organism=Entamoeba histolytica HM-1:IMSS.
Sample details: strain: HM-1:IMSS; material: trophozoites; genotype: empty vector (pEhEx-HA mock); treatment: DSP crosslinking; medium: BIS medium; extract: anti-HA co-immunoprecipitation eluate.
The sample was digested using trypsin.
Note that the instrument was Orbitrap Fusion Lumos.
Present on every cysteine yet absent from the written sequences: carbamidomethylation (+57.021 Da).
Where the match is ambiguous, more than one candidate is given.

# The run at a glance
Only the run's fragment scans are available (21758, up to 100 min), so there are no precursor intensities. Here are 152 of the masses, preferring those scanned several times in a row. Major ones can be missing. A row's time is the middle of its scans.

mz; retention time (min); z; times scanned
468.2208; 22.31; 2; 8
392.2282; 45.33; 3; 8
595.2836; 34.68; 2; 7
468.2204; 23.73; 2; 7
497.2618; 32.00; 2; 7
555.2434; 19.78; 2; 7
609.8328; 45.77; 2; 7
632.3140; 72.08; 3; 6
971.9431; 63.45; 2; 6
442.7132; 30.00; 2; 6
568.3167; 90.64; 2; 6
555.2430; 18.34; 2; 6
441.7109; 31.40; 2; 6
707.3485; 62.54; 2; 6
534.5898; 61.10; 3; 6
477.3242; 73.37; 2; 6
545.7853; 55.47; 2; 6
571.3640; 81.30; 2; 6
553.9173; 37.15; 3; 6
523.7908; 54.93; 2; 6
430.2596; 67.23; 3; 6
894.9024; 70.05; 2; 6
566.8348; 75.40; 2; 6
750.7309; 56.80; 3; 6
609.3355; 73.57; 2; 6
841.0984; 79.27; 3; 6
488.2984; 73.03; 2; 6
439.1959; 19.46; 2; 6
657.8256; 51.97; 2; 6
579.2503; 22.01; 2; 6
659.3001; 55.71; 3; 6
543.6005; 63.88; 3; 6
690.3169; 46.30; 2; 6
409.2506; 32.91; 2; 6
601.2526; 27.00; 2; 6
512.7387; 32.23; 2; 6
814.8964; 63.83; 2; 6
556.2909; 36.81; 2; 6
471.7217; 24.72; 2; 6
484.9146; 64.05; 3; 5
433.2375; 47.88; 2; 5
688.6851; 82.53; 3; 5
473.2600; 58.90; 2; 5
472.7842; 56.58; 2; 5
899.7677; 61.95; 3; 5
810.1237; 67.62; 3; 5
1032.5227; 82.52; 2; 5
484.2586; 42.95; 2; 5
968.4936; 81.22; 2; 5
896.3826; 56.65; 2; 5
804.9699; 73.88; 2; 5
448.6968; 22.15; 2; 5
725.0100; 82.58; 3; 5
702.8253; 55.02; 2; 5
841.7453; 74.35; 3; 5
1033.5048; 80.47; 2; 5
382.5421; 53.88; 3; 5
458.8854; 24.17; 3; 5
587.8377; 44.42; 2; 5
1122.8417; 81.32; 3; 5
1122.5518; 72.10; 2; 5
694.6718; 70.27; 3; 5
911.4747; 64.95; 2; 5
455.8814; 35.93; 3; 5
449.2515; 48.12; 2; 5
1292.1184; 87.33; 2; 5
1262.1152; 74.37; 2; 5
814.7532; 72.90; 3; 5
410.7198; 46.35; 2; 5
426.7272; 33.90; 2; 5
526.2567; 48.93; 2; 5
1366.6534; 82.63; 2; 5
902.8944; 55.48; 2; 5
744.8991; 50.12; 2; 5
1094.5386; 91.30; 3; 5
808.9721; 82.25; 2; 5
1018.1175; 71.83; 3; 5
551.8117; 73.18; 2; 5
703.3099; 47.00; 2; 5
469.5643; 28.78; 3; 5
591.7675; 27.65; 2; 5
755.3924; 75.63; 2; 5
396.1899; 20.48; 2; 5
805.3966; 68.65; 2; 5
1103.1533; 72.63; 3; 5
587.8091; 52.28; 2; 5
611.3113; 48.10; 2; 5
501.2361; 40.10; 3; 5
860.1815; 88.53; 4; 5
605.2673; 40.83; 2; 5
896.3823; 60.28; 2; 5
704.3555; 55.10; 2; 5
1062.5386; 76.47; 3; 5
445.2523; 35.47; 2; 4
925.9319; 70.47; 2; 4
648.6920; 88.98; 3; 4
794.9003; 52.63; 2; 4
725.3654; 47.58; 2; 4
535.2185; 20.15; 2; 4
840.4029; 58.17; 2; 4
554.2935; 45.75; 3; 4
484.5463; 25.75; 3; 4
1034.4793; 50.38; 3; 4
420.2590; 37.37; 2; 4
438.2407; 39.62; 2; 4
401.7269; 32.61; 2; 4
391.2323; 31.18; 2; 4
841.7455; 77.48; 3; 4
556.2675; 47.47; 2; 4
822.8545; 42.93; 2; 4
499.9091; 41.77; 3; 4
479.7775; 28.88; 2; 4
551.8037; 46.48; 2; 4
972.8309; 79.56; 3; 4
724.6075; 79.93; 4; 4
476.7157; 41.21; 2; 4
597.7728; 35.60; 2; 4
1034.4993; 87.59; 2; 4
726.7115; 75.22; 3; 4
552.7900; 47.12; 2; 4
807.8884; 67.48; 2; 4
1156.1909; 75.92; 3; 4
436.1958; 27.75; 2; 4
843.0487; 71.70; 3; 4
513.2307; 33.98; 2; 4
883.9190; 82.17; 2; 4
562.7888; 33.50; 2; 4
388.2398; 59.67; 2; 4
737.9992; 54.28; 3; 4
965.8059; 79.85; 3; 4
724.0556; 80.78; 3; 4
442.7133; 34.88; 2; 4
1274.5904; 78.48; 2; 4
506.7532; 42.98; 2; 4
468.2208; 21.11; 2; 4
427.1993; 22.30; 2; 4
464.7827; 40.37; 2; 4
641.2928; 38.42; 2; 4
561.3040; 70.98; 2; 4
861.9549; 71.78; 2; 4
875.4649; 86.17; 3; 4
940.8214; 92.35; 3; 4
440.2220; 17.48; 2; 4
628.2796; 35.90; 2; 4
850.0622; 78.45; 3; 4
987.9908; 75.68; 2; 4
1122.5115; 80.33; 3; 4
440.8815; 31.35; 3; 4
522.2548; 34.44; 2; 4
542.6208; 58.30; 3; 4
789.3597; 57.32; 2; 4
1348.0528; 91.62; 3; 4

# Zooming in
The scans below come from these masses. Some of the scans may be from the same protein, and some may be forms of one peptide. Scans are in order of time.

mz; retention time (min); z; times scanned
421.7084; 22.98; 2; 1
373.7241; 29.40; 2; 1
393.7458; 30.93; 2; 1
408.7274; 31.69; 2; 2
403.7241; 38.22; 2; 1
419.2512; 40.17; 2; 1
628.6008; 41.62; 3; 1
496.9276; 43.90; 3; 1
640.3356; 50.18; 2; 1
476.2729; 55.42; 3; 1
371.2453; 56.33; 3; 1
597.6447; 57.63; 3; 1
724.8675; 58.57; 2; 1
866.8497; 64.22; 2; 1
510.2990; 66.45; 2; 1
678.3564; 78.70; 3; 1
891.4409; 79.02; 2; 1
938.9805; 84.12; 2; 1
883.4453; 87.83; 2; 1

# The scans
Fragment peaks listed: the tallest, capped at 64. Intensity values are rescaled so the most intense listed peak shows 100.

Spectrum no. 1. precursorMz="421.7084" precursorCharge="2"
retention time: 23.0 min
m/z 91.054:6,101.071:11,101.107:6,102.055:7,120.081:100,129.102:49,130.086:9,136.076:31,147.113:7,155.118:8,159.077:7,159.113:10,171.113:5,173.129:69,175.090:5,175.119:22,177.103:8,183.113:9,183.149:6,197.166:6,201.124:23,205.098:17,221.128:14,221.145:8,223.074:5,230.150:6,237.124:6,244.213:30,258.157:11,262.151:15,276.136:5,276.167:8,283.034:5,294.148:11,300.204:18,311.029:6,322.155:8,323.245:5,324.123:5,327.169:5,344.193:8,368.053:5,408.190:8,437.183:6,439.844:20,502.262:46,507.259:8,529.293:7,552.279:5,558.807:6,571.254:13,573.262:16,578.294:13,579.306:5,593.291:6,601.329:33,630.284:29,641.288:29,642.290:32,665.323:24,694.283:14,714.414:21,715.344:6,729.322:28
Likeliest peptide: LSAYNM[+15.9949]K
ID confidence: 99%
Close rivals: none close
Fragment assignments:
101.107  imm K
129.102  y1-H2O
130.086  y1-NH3
136.076  imm Y
147.113  y1
173.129  a2
183.113  b2-H2O
201.124  b2
230.150  y2-CH4SO
276.136  y2-H2O
294.148  y2
344.193  y3-CH4SO
408.190  y3
507.259  y4-CH4SO
571.254  y4
578.294  y5-CH4SO
642.290  y5
665.323  y6-CH4SO
729.322  y6

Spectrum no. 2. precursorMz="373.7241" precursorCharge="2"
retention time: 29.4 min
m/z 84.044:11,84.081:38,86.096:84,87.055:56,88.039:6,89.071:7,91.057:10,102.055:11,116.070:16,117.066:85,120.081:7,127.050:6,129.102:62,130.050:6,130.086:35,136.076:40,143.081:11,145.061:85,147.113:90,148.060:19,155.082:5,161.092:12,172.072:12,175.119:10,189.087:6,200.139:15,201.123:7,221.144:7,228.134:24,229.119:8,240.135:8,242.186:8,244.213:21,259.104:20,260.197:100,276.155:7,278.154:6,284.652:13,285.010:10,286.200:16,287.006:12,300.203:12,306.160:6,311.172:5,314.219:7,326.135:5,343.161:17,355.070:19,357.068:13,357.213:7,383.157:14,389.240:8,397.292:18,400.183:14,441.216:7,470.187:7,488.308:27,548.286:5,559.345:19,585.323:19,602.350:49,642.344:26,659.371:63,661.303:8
Likeliest peptide: not identified

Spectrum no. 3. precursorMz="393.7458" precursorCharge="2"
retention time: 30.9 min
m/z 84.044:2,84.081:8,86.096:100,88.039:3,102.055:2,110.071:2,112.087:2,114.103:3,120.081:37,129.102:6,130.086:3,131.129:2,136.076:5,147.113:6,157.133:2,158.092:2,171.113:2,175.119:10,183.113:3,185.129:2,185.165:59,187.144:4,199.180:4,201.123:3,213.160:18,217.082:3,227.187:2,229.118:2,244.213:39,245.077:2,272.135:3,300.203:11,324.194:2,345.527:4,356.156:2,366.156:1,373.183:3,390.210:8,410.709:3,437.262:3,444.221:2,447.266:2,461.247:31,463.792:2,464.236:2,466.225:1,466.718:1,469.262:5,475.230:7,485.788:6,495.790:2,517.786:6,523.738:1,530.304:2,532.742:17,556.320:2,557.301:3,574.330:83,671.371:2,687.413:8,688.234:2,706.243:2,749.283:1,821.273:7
Likeliest peptide: VIIATNR
ID confidence: 99%
Close rivals: none close
Fragment assignments:
86.096  imm L/I
112.087  imm R-NH3
157.133  internal IA-CO
158.092  y1-NH3
175.119  y1
185.129  internal IA
185.165  a2
213.160  b2
272.135  y2-NH3
373.183  y3-NH3
390.210  y3
444.221  y4-NH3
461.247  y4
556.320  y5-H2O
557.301  y5-NH3
574.330  y5
687.413  y6

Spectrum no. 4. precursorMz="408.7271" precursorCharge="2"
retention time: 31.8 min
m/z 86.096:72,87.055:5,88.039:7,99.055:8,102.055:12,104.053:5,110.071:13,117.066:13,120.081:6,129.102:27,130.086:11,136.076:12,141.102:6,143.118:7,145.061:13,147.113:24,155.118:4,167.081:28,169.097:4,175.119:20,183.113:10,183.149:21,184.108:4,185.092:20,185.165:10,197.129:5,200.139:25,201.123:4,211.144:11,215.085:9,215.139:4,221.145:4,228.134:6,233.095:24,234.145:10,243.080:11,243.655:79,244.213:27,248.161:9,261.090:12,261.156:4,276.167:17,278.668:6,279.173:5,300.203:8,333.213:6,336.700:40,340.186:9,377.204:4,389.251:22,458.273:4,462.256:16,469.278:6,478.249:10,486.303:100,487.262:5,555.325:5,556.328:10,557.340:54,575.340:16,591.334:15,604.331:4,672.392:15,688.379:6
Likeliest peptide: GSPLEVSK
ID confidence: 99%
Close rivals: none close
Fragment assignments:
86.096  imm L/I
102.055  imm E
117.066  a2
129.102  y1-H2O
130.086  y1-NH3
145.061  b2
147.113  y1
234.145  y2
333.213  y3
336.700  y6(2+)
340.186  internal PLE
462.256  y4
575.340  y5
672.392  y6

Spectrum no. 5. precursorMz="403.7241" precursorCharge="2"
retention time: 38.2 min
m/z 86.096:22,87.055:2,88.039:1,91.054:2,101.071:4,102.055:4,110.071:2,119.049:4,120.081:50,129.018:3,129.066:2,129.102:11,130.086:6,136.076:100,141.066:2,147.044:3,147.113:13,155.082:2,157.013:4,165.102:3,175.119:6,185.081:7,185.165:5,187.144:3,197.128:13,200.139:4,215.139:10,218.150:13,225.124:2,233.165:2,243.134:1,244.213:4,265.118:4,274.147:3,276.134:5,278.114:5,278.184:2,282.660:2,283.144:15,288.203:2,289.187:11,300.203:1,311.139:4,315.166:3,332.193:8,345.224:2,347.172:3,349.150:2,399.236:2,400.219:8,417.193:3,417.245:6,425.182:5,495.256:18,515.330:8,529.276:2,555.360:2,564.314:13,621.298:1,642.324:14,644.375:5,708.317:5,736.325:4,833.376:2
Likeliest peptide: ELFQAAK
ID confidence: 99%
Close rivals: none close
Fragment assignments:
86.096  imm L/I
101.071  imm Q
102.055  a1
120.081  imm F
129.102  y1-H2O
130.086  y1-NH3
147.113  y1
200.139  y2-H2O
215.139  a2
218.150  y2
225.124  b2-H2O
243.134  b2
274.147  y5-NH3(2+)
282.660  y5(2+)
289.187  y3
347.172  internal FQA
399.236  y4-H2O
400.219  y4-NH3
417.245  y4
564.314  y5
642.324  b6-H2O

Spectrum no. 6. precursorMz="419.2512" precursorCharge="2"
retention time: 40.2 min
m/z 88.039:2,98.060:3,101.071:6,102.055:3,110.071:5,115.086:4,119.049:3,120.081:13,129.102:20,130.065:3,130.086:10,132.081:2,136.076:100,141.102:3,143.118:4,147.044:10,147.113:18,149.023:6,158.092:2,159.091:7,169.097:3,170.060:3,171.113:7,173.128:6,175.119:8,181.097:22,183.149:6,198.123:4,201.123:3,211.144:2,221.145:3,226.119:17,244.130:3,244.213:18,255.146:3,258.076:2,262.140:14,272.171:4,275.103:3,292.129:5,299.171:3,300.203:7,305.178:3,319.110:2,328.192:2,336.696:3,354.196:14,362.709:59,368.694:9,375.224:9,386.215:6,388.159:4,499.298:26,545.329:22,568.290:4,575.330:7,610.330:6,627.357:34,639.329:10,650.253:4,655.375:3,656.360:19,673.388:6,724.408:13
Likeliest peptide: LPQINPR
ID confidence: 99%
Close rivals: none close
Fragment assignments:
101.071  imm Q
158.092  y1-NH3
175.119  y1
183.149  a2
211.144  b2
255.146  y2-NH3
272.171  y2
354.196  y6-NH3(2+)
362.709  y6(2+)
386.215  y3
499.298  y4
610.330  y5-NH3
627.357  y5
724.408  y6

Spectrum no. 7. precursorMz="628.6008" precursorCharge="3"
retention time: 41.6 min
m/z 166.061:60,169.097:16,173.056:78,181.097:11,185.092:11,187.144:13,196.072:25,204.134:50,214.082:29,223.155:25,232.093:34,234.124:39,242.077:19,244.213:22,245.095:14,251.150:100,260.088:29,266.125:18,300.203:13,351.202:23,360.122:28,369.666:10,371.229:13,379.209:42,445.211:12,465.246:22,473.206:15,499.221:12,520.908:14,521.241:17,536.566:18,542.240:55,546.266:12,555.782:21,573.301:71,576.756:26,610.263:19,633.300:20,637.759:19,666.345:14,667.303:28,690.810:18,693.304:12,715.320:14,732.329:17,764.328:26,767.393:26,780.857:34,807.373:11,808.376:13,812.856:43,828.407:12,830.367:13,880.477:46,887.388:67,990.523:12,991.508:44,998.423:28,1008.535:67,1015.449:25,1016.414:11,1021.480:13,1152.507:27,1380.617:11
Likeliest peptide: DGSPM[+15.9949]DIHQGYSDNFGK
ID confidence: 99%
Close rivals: none close
Fragment assignments:
173.056  b2
204.134  y2
232.093  a3
242.077  b3-H2O
260.088  b3
351.202  y3
360.122  internal PM[+15.9949]D
379.209  internal IHQ
465.246  y4
473.206  internal PM[+15.9949]DI
499.221  y9-H2O(2+)
542.240  y14(3+)
576.756  y10(2+)
610.263  internal PM[+15.9949]DIH
633.300  y11(2+)
667.303  y6
690.810  y12(2+)
732.329  y13-CH4SO(2+)
764.328  y13(2+)
780.857  y14-CH4SO(2+)
812.856  y14(2+)
830.367  y7
887.388  y8
998.423  y9-NH3
1015.449  y9
1152.507  y10
1380.617  y12

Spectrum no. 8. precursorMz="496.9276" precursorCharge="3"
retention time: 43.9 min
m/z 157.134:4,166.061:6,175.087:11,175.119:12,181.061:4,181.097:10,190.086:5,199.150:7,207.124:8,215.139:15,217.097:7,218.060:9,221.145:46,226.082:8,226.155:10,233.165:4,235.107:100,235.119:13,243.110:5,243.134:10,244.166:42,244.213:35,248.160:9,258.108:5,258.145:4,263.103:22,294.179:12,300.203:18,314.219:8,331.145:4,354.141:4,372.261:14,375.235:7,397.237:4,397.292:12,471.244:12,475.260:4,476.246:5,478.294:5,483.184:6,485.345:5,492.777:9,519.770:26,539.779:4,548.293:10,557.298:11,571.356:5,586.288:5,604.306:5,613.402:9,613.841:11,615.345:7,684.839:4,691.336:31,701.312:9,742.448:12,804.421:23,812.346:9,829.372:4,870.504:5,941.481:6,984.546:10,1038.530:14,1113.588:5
Likeliest peptide: DFIENQEQIKPK
ID confidence: 99%
Close rivals: none close
Fragment assignments:
226.155  y2-H2O
235.107  a2
244.166  y2
263.103  b2
372.261  y3
485.345  y4
492.777  y8(2+)
548.293  y9-H2O(2+)
557.298  y9(2+)
613.402  y5
613.841  y10(2+)
742.448  y6
870.504  y7
984.546  y8
1113.588  y9

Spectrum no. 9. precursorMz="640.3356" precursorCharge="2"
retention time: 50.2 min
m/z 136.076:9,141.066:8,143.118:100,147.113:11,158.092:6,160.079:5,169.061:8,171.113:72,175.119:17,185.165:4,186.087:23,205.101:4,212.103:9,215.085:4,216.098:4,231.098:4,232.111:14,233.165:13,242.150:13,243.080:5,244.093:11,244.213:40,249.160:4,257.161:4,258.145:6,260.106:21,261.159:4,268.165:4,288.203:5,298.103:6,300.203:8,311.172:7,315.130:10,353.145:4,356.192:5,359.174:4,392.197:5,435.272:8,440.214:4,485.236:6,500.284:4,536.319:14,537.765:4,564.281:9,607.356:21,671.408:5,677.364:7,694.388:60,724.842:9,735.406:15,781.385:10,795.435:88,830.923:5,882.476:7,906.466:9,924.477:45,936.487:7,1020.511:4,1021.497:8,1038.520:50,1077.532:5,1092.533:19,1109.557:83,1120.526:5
Likeliest peptide: AVANETSATFLR
ID confidence: 99%
Close rivals: none close
Fragment assignments:
143.118  a2
158.092  y1-NH3
171.113  b2
175.119  y1
186.087  internal AN
216.098  internal NE-CO
231.098  internal ET
233.165  internal FL-CO
242.150  b3
244.093  internal NE
261.159  internal FL
288.203  y2
315.130  internal ANE
356.192  b4
435.272  y3
485.236  b5
536.319  y4
607.356  y5
677.364  y6-NH3
694.388  y6
795.435  y7
906.466  y8-H2O
924.477  y8
1020.511  y9-H2O
1021.497  y9-NH3
1038.520  y9
1092.533  y10-NH3
1109.557  y10

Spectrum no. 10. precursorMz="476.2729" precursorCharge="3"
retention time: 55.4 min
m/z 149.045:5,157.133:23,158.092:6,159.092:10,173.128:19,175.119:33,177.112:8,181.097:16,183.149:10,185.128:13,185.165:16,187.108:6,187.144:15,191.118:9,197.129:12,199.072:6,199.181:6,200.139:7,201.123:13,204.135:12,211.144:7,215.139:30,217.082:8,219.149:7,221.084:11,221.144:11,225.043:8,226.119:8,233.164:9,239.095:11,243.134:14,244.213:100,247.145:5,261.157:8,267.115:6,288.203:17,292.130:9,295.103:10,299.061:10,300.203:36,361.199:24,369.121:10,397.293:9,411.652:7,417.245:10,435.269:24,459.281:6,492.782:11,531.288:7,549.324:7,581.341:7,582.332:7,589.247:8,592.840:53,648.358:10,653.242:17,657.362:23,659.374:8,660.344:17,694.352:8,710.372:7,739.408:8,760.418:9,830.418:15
Likeliest peptide: IESLDSALIRPGR
ID confidence: 99%
Close rivals: none close
Fragment assignments:
158.092  y1-NH3
175.119  y1
215.139  a2
243.134  b2
435.269  y8(2+)
492.782  y9(2+)
549.324  y10(2+)
592.840  y11(2+)
648.358  y12-H2O(2+)
657.362  y12(2+)

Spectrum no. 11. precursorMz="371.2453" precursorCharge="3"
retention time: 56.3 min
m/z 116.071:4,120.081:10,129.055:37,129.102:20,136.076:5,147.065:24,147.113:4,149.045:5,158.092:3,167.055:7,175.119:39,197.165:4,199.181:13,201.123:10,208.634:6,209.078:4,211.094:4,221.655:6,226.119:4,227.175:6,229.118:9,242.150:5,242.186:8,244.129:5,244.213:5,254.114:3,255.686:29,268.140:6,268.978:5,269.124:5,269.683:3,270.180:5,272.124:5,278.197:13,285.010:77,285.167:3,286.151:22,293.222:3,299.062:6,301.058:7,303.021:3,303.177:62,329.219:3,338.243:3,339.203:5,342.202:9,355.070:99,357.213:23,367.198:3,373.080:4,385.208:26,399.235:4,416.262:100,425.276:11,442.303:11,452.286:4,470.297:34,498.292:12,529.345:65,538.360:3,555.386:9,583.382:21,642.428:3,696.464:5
Likeliest peptide: LKDILLIQR
ID confidence: 99%
Close rivals: none close
Fragment assignments:
158.092  y1-NH3
175.119  y1
199.181  internal IL-CO
201.123  internal DI-CO
208.634  y3(2+)
227.175  internal IL
229.118  internal DI
242.150  internal IQ
242.186  b2
244.129  internal KD
285.167  y2-H2O
286.151  y2-NH3
303.177  y2
329.219  a3
339.203  b3-H2O
342.202  internal DIL
357.213  b3
399.235  y3-NH3
416.262  y3
442.303  a4
452.286  b4-H2O
470.297  b4
529.345  y4
555.386  a5
583.382  b5
642.428  y5
696.464  b6

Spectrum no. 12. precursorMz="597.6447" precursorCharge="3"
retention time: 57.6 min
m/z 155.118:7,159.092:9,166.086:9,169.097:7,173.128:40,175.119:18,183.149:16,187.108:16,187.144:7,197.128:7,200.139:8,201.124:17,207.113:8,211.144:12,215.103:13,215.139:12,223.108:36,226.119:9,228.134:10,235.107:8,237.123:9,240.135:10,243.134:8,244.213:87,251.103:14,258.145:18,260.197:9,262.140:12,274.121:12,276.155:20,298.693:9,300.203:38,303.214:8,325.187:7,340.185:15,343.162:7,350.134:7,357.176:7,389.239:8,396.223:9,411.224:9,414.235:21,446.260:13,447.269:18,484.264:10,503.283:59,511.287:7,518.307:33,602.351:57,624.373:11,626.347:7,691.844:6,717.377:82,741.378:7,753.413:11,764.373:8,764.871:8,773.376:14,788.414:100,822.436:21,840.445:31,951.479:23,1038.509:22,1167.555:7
Likeliest peptide: VDKAPLESYADVGGLEK
ID confidence: 99%
Close rivals: none close
Fragment assignments:
169.097  internal AP
183.149  internal PL-CO
187.108  a2
200.139  internal KA
207.113  internal YA-CO
211.144  internal PL
215.103  b2
215.139  internal LE-CO
223.108  internal SY-CO
228.134  internal GGL
235.107  internal YA
243.134  internal LE
251.103  internal SY
258.145  y2-H2O
276.155  y2
325.187  b3-H2O
340.185  internal PLE
343.162  internal ADVG
350.134  internal YAD
357.176  internal GGLE
389.239  y3
396.223  b4-H2O
411.224  internal APLE
414.235  b4
446.260  y4
503.283  y5
511.287  b5
602.351  y6
624.373  b6
717.377  y7
753.413  b7
788.414  y8
822.436  b8-H2O
840.445  b8
951.479  y9
1038.509  y10
1167.555  y11

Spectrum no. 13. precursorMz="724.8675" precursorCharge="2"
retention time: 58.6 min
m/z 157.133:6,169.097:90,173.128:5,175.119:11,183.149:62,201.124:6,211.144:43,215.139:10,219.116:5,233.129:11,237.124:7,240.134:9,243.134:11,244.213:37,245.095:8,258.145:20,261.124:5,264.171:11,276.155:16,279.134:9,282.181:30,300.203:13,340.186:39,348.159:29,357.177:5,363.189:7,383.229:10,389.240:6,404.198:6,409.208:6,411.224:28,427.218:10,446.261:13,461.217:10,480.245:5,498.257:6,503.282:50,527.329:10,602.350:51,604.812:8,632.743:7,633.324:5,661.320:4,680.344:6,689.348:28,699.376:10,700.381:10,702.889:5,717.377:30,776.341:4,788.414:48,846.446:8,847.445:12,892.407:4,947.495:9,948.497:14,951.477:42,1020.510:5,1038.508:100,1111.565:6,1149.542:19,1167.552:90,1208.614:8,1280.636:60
Compared with scan 12, this peptide measures about 342.19 Da lighter. Recurring here: that scan's y4, y5, y6, y7, y8, y9, y10 and y11. Shifted by that mass: scan 12's b5 to 169.097 (b2 here), b6 to 282.181 (b3 here), b7 to 411.224 (b4 here), b8 to 498.257 (b5 here).
Likeliest peptide: APLESYADVGGLEK
ID confidence: 99%
Close rivals: none close
Fragment assignments:
169.097  b2
183.149  internal PL-CO
211.144  internal PL
215.139  internal LE-CO
243.134  internal LE
258.145  y2-H2O
264.171  b3-H2O
276.155  y2
282.181  b3
340.186  internal PLE
357.177  internal GGLE
383.229  a4
389.240  y3
411.224  b4
427.218  internal PLES
446.261  y4
480.245  b5-H2O
498.257  b5
503.282  y5
602.350  y6
633.324  a6
661.320  b6
680.344  y13-H2O(2+)
689.348  y13(2+)
717.377  y7
788.414  y8
951.477  y9
1038.508  y10
1149.542  y11-H2O
1167.552  y11
1280.636  y12

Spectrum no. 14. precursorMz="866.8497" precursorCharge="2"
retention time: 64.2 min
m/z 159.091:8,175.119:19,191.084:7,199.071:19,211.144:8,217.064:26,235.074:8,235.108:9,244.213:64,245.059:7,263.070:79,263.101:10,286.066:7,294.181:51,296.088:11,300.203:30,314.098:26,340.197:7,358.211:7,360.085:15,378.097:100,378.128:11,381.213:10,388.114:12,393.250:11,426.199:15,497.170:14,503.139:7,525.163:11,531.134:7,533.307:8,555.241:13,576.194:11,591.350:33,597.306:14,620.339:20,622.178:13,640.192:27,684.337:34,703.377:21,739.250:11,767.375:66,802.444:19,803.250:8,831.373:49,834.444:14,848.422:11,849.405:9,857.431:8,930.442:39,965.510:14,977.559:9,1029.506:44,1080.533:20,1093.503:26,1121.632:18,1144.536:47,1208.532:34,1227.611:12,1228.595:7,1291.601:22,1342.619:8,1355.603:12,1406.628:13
Likeliest peptide: M[+15.9949]DDFDYVMSGM[+31.9898]VFK
ID confidence: 45%
Close rivals: M[+15.9949]DDFDYVM[+31.9898]SGMVFK (40%)
Positional isomers that this scan does not fully resolve.
Fragment assignments (first sequence):
199.071  b2-CH4SO
235.074  a2
245.059  b2-H2O
263.070  b2
294.181  y2
314.098  b3-CH4SO
360.085  b3-H2O
378.097  b3
378.128  internal DDF
393.250  y3
497.170  a4
525.163  b4
576.194  b5-CH4SO
622.178  b5-H2O
640.192  b5
803.250  b6
831.373  y7
930.442  y8
1093.503  y9
1208.532  y10
1355.603  y11

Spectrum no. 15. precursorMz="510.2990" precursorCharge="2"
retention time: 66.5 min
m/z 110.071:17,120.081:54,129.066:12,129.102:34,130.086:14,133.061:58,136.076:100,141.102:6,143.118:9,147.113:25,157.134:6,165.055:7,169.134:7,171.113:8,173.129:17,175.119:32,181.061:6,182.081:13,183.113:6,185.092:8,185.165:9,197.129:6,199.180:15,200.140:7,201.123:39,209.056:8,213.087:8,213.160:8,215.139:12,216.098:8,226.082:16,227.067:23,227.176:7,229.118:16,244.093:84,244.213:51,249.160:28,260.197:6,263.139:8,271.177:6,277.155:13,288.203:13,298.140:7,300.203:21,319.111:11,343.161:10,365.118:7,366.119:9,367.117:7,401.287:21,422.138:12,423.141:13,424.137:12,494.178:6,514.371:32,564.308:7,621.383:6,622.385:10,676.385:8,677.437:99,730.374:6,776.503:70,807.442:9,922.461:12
Likeliest peptide: DQVYLLIR
ID confidence: 99%
Close rivals: none close
Fragment assignments:
136.076  imm Y
175.119  y1
199.180  internal LL-CO
216.098  a2
226.082  b2-H2O
227.067  b2-NH3
227.176  internal LL
244.093  b2
249.160  internal YL-CO
263.139  internal VY
271.177  y2-NH3
277.155  internal YL
288.203  y2
343.161  b3
401.287  y3
514.371  y4
677.437  y5
776.503  y6

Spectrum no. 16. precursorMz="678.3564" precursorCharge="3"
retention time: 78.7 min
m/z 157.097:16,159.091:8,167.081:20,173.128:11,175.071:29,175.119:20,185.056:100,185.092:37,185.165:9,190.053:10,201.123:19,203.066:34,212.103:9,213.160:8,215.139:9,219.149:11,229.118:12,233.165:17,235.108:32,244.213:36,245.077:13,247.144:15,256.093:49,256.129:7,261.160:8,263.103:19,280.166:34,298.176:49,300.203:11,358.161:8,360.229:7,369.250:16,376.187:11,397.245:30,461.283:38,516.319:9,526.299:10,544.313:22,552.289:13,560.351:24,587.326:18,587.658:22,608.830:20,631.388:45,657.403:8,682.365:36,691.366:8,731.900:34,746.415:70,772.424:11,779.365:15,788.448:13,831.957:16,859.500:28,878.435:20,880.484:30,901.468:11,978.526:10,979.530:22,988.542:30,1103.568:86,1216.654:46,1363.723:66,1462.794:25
Likeliest peptide: DSAPSIVFIDEIDAVGTKR
ID confidence: 99%
Close rivals: none close
Fragment assignments:
157.097  internal VG
167.081  internal PS-H2O
173.128  internal SI-CO
175.071  a2
175.119  y1
185.056  b2-H2O
185.092  internal PS
185.165  internal IV-CO
201.123  internal SI
203.066  b2
213.160  internal IV
219.149  internal VF-CO
229.118  internal ID
233.165  internal FI-CO
245.077  internal DE
247.144  internal VF
256.093  b3-H2O
256.129  internal SAP
261.160  internal FI
280.166  internal PSI-H2O
298.176  internal PSI
358.161  internal IDE
360.229  internal IVF
376.187  internal FID
397.245  internal PSIV
461.283  y4
544.313  internal PSIVF
552.289  y10(2+)
560.351  y5
587.326  y16(3+)
587.658  y16(3+) iso1
608.830  y11(2+)
631.388  y6
682.365  y12(2+)
731.900  y13(2+)
746.415  y7
788.448  y14(2+)
831.957  y15(2+)
859.500  y8
880.484  y16(2+)
988.542  y9
1103.568  y10
1216.654  y11
1363.723  y12
1462.794  y13

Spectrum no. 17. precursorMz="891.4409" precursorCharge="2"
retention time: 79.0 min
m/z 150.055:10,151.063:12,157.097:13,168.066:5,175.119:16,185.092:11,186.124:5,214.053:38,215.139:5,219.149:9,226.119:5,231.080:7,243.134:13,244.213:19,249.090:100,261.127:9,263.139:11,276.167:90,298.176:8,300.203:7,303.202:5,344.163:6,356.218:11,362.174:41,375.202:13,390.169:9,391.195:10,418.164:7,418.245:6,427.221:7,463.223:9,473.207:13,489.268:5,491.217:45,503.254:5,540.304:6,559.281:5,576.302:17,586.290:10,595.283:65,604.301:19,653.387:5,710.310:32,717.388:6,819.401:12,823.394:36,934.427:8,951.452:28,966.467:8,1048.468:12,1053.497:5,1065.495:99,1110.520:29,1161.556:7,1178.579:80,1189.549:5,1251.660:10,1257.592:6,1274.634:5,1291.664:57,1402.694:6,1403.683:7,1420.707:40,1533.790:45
Likeliest peptide: TM[+15.9949]LELLNQLDGFDTR
ID confidence: 99%
Close rivals: none close
Fragment assignments:
175.119  y1
185.092  b2-CH4SO
215.139  internal LE-CO
231.080  b2-H2O
243.134  internal LE
249.090  b2
261.127  internal M[+15.9949]L
276.167  y2
298.176  b3-CH4SO
344.163  b3-H2O
356.218  internal LEL
362.174  b3
390.169  internal M[+15.9949]LE
391.195  y3
427.221  b4-CH4SO
463.223  a4
473.207  b4-H2O
491.217  b4
503.254  internal M[+15.9949]LEL
540.304  b5-CH4SO
576.302  a5
586.290  b5-H2O
595.283  y5
604.301  b5
653.387  b6-CH4SO
710.310  y6
717.388  b6
823.394  y7
934.427  y8-NH3
951.452  y8
1048.468  y9-NH3
1065.495  y9
1161.556  y10-NH3
1178.579  y10
1274.634  y11-NH3
1291.664  y11
1402.694  y12-H2O
1403.683  y12-NH3
1420.707  y12
1533.790  y13

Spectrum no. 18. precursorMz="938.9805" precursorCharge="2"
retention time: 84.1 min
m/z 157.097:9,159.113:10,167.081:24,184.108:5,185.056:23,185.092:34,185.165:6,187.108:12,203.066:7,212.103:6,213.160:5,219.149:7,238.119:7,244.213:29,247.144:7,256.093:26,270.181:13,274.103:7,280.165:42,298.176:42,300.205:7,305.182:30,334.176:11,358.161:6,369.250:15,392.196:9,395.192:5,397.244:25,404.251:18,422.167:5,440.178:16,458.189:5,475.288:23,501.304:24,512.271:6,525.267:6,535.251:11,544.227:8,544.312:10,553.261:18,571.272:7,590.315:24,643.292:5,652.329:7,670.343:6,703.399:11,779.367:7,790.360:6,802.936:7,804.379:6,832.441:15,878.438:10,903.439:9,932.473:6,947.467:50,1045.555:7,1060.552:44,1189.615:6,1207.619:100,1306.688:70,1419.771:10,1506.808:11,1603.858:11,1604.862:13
Compared with scan 16, this peptide measures about 156.10 Da lighter. Shared peaks include scan 16's b2. Shifted by that mass: scan 16's y4 to 305.182 (y3 here), y5 to 404.251 (y4 here), y6 to 475.288 (y5 here), y7 to 590.315 (y6 here), y8 to 703.399 (y7 here).
Likeliest peptide: DSAPSIVFIDEIDAVGTK
ID confidence: 99%
Close rivals: none close
Fragment assignments:
157.097  internal VG
167.081  internal PS-H2O
185.056  b2-H2O
185.092  internal PS
185.165  internal IV-CO
203.066  b2
213.160  internal IV
219.149  internal VF-CO
247.144  internal VF
256.093  b3-H2O
274.103  b3
280.165  internal PSI-H2O
298.176  internal PSI
305.182  y3
358.161  internal IDE
397.244  internal PSIV
404.251  y4
440.178  b5-H2O
458.189  b5
475.288  y5
544.312  internal PSIVF
553.261  b6-H2O
571.272  b6
590.315  y6
652.329  b7-H2O
670.343  b7
703.399  y7
832.441  y8
947.467  y9
1060.552  y10
1189.615  y11-H2O
1207.619  y11
1306.688  y12
1419.771  y13
1506.808  y14
1603.858  y15
1604.862  y15 iso1

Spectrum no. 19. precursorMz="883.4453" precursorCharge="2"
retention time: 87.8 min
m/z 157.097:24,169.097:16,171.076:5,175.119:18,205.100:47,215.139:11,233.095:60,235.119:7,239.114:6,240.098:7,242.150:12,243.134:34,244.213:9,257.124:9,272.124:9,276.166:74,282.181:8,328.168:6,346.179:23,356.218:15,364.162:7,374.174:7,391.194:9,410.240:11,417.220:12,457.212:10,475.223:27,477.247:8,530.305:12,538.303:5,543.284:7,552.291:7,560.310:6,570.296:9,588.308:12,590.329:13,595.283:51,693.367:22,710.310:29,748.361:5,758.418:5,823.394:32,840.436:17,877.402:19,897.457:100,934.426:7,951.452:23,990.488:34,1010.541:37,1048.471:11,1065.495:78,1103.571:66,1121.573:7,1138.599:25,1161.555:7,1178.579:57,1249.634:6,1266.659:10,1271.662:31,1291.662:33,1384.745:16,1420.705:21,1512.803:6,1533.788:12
Relative to scan 17, this peptide measures about 15.99 Da lighter. Recurring here: that scan's y6, y7, y8, y9, y10, y11, y12 and y13. Moved by the same mass: that scan's b2 to 233.095, b3 to 346.179, b4 to 475.223, b5 to 588.308.
Likeliest peptide: TMLELLNQLDGFDTR
ID confidence: 99%
Close rivals: none close
Fragment assignments:
175.119  y1
205.100  a2
215.139  internal LE-CO
233.095  b2
242.150  internal QL
243.134  internal LE
276.166  y2
328.168  b3-H2O
346.179  b3
356.218  internal LEL
374.174  internal MLE
391.194  y3
457.212  b4-H2O
475.223  b4
560.310  a5
570.296  b5-H2O
588.308  b5
595.283  y5
710.310  y6
823.394  y7
934.426  y8-NH3
951.452  y8
1048.471  y9-NH3
1065.495  y9
1161.555  y10-NH3
1178.579  y10
1291.662  y11
1420.705  y12
1533.788  y13

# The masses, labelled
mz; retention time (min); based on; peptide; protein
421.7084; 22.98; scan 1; LSAYNM[+15.9949]K; DNA-directed RNA polymerases I, II, and III subunit RPABC3 (C4LZP1)
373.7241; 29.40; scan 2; no label; -
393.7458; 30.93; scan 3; VIIATNR; 26S protease regulatory subunit, putative (C4M285)
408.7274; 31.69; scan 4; GSPLEVSK; 26S protease regulatory subunit, putative (C4M285)
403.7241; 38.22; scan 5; ELFQAAK; 26S protease regulatory subunit, putative (C4M285)
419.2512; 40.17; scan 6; LPQINPR; 26S protease regulatory subunit, putative (C4M285)
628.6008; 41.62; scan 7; DGSPM[+15.9949]DIHQGYSDNFGK; DNA-directed RNA polymerases I, II, and III subunit RPABC3 (C4LZP1)
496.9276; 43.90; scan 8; DFIENQEQIKPK; 26S protease regulatory subunit, putative (C4M285)
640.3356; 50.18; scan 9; AVANETSATFLR; 26S protease regulatory subunit, putative (C4M285)
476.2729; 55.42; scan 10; IESLDSALIRPGR; 26S protease regulatory subunit, putative (C4M285)
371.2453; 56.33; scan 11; LKDILLIQR; 26S protease regulatory subunit, putative (C4M285)
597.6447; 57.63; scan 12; VDKAPLESYADVGGLEK; 26S protease regulatory subunit, putative (C4M285)
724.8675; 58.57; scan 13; APLESYADVGGLEK; 26S protease regulatory subunit, putative (C4M285)
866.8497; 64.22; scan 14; M[+15.9949]DDFDYVMSGM[+31.9898]VFK (site uncertain); DNA-directed RNA polymerases I, II, and III subunit RPABC3 (C4LZP1)
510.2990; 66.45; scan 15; DQVYLLIR; DNA-directed RNA polymerases I, II, and III subunit RPABC3 (C4LZP1)
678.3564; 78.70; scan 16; DSAPSIVFIDEIDAVGTKR; 26S protease regulatory subunit, putative (C4M285)
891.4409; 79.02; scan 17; TM[+15.9949]LELLNQLDGFDTR; 26S protease regulatory subunit, putative (C4M285)
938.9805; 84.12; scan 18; DSAPSIVFIDEIDAVGTK; 26S protease regulatory subunit, putative (C4M285)
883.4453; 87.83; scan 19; TMLELLNQLDGFDTR; 26S protease regulatory subunit, putative (C4M285)

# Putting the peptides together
- Scans 1, 7, 14 and 15: 4 peptides of DNA-directed RNA polymerases I, II, and III subunit RPABC3 (EHI_038570, C4LZP1). These scans cover residues 63-79, 83-96 and 126-140 of its 143 residues.
- Scans 3, 4, 5, 6, 8, 9, 10, 11, 12, 13, 16, 17, 18 and 19: 13 peptides of 26S protease regulatory subunit, putative (EHI_180350, C4M285). These scans cover residues 19-25, 38-58, 74-81, 146-162, 208-219, 239-264, 278-292 and 297-316 of its 410 residues.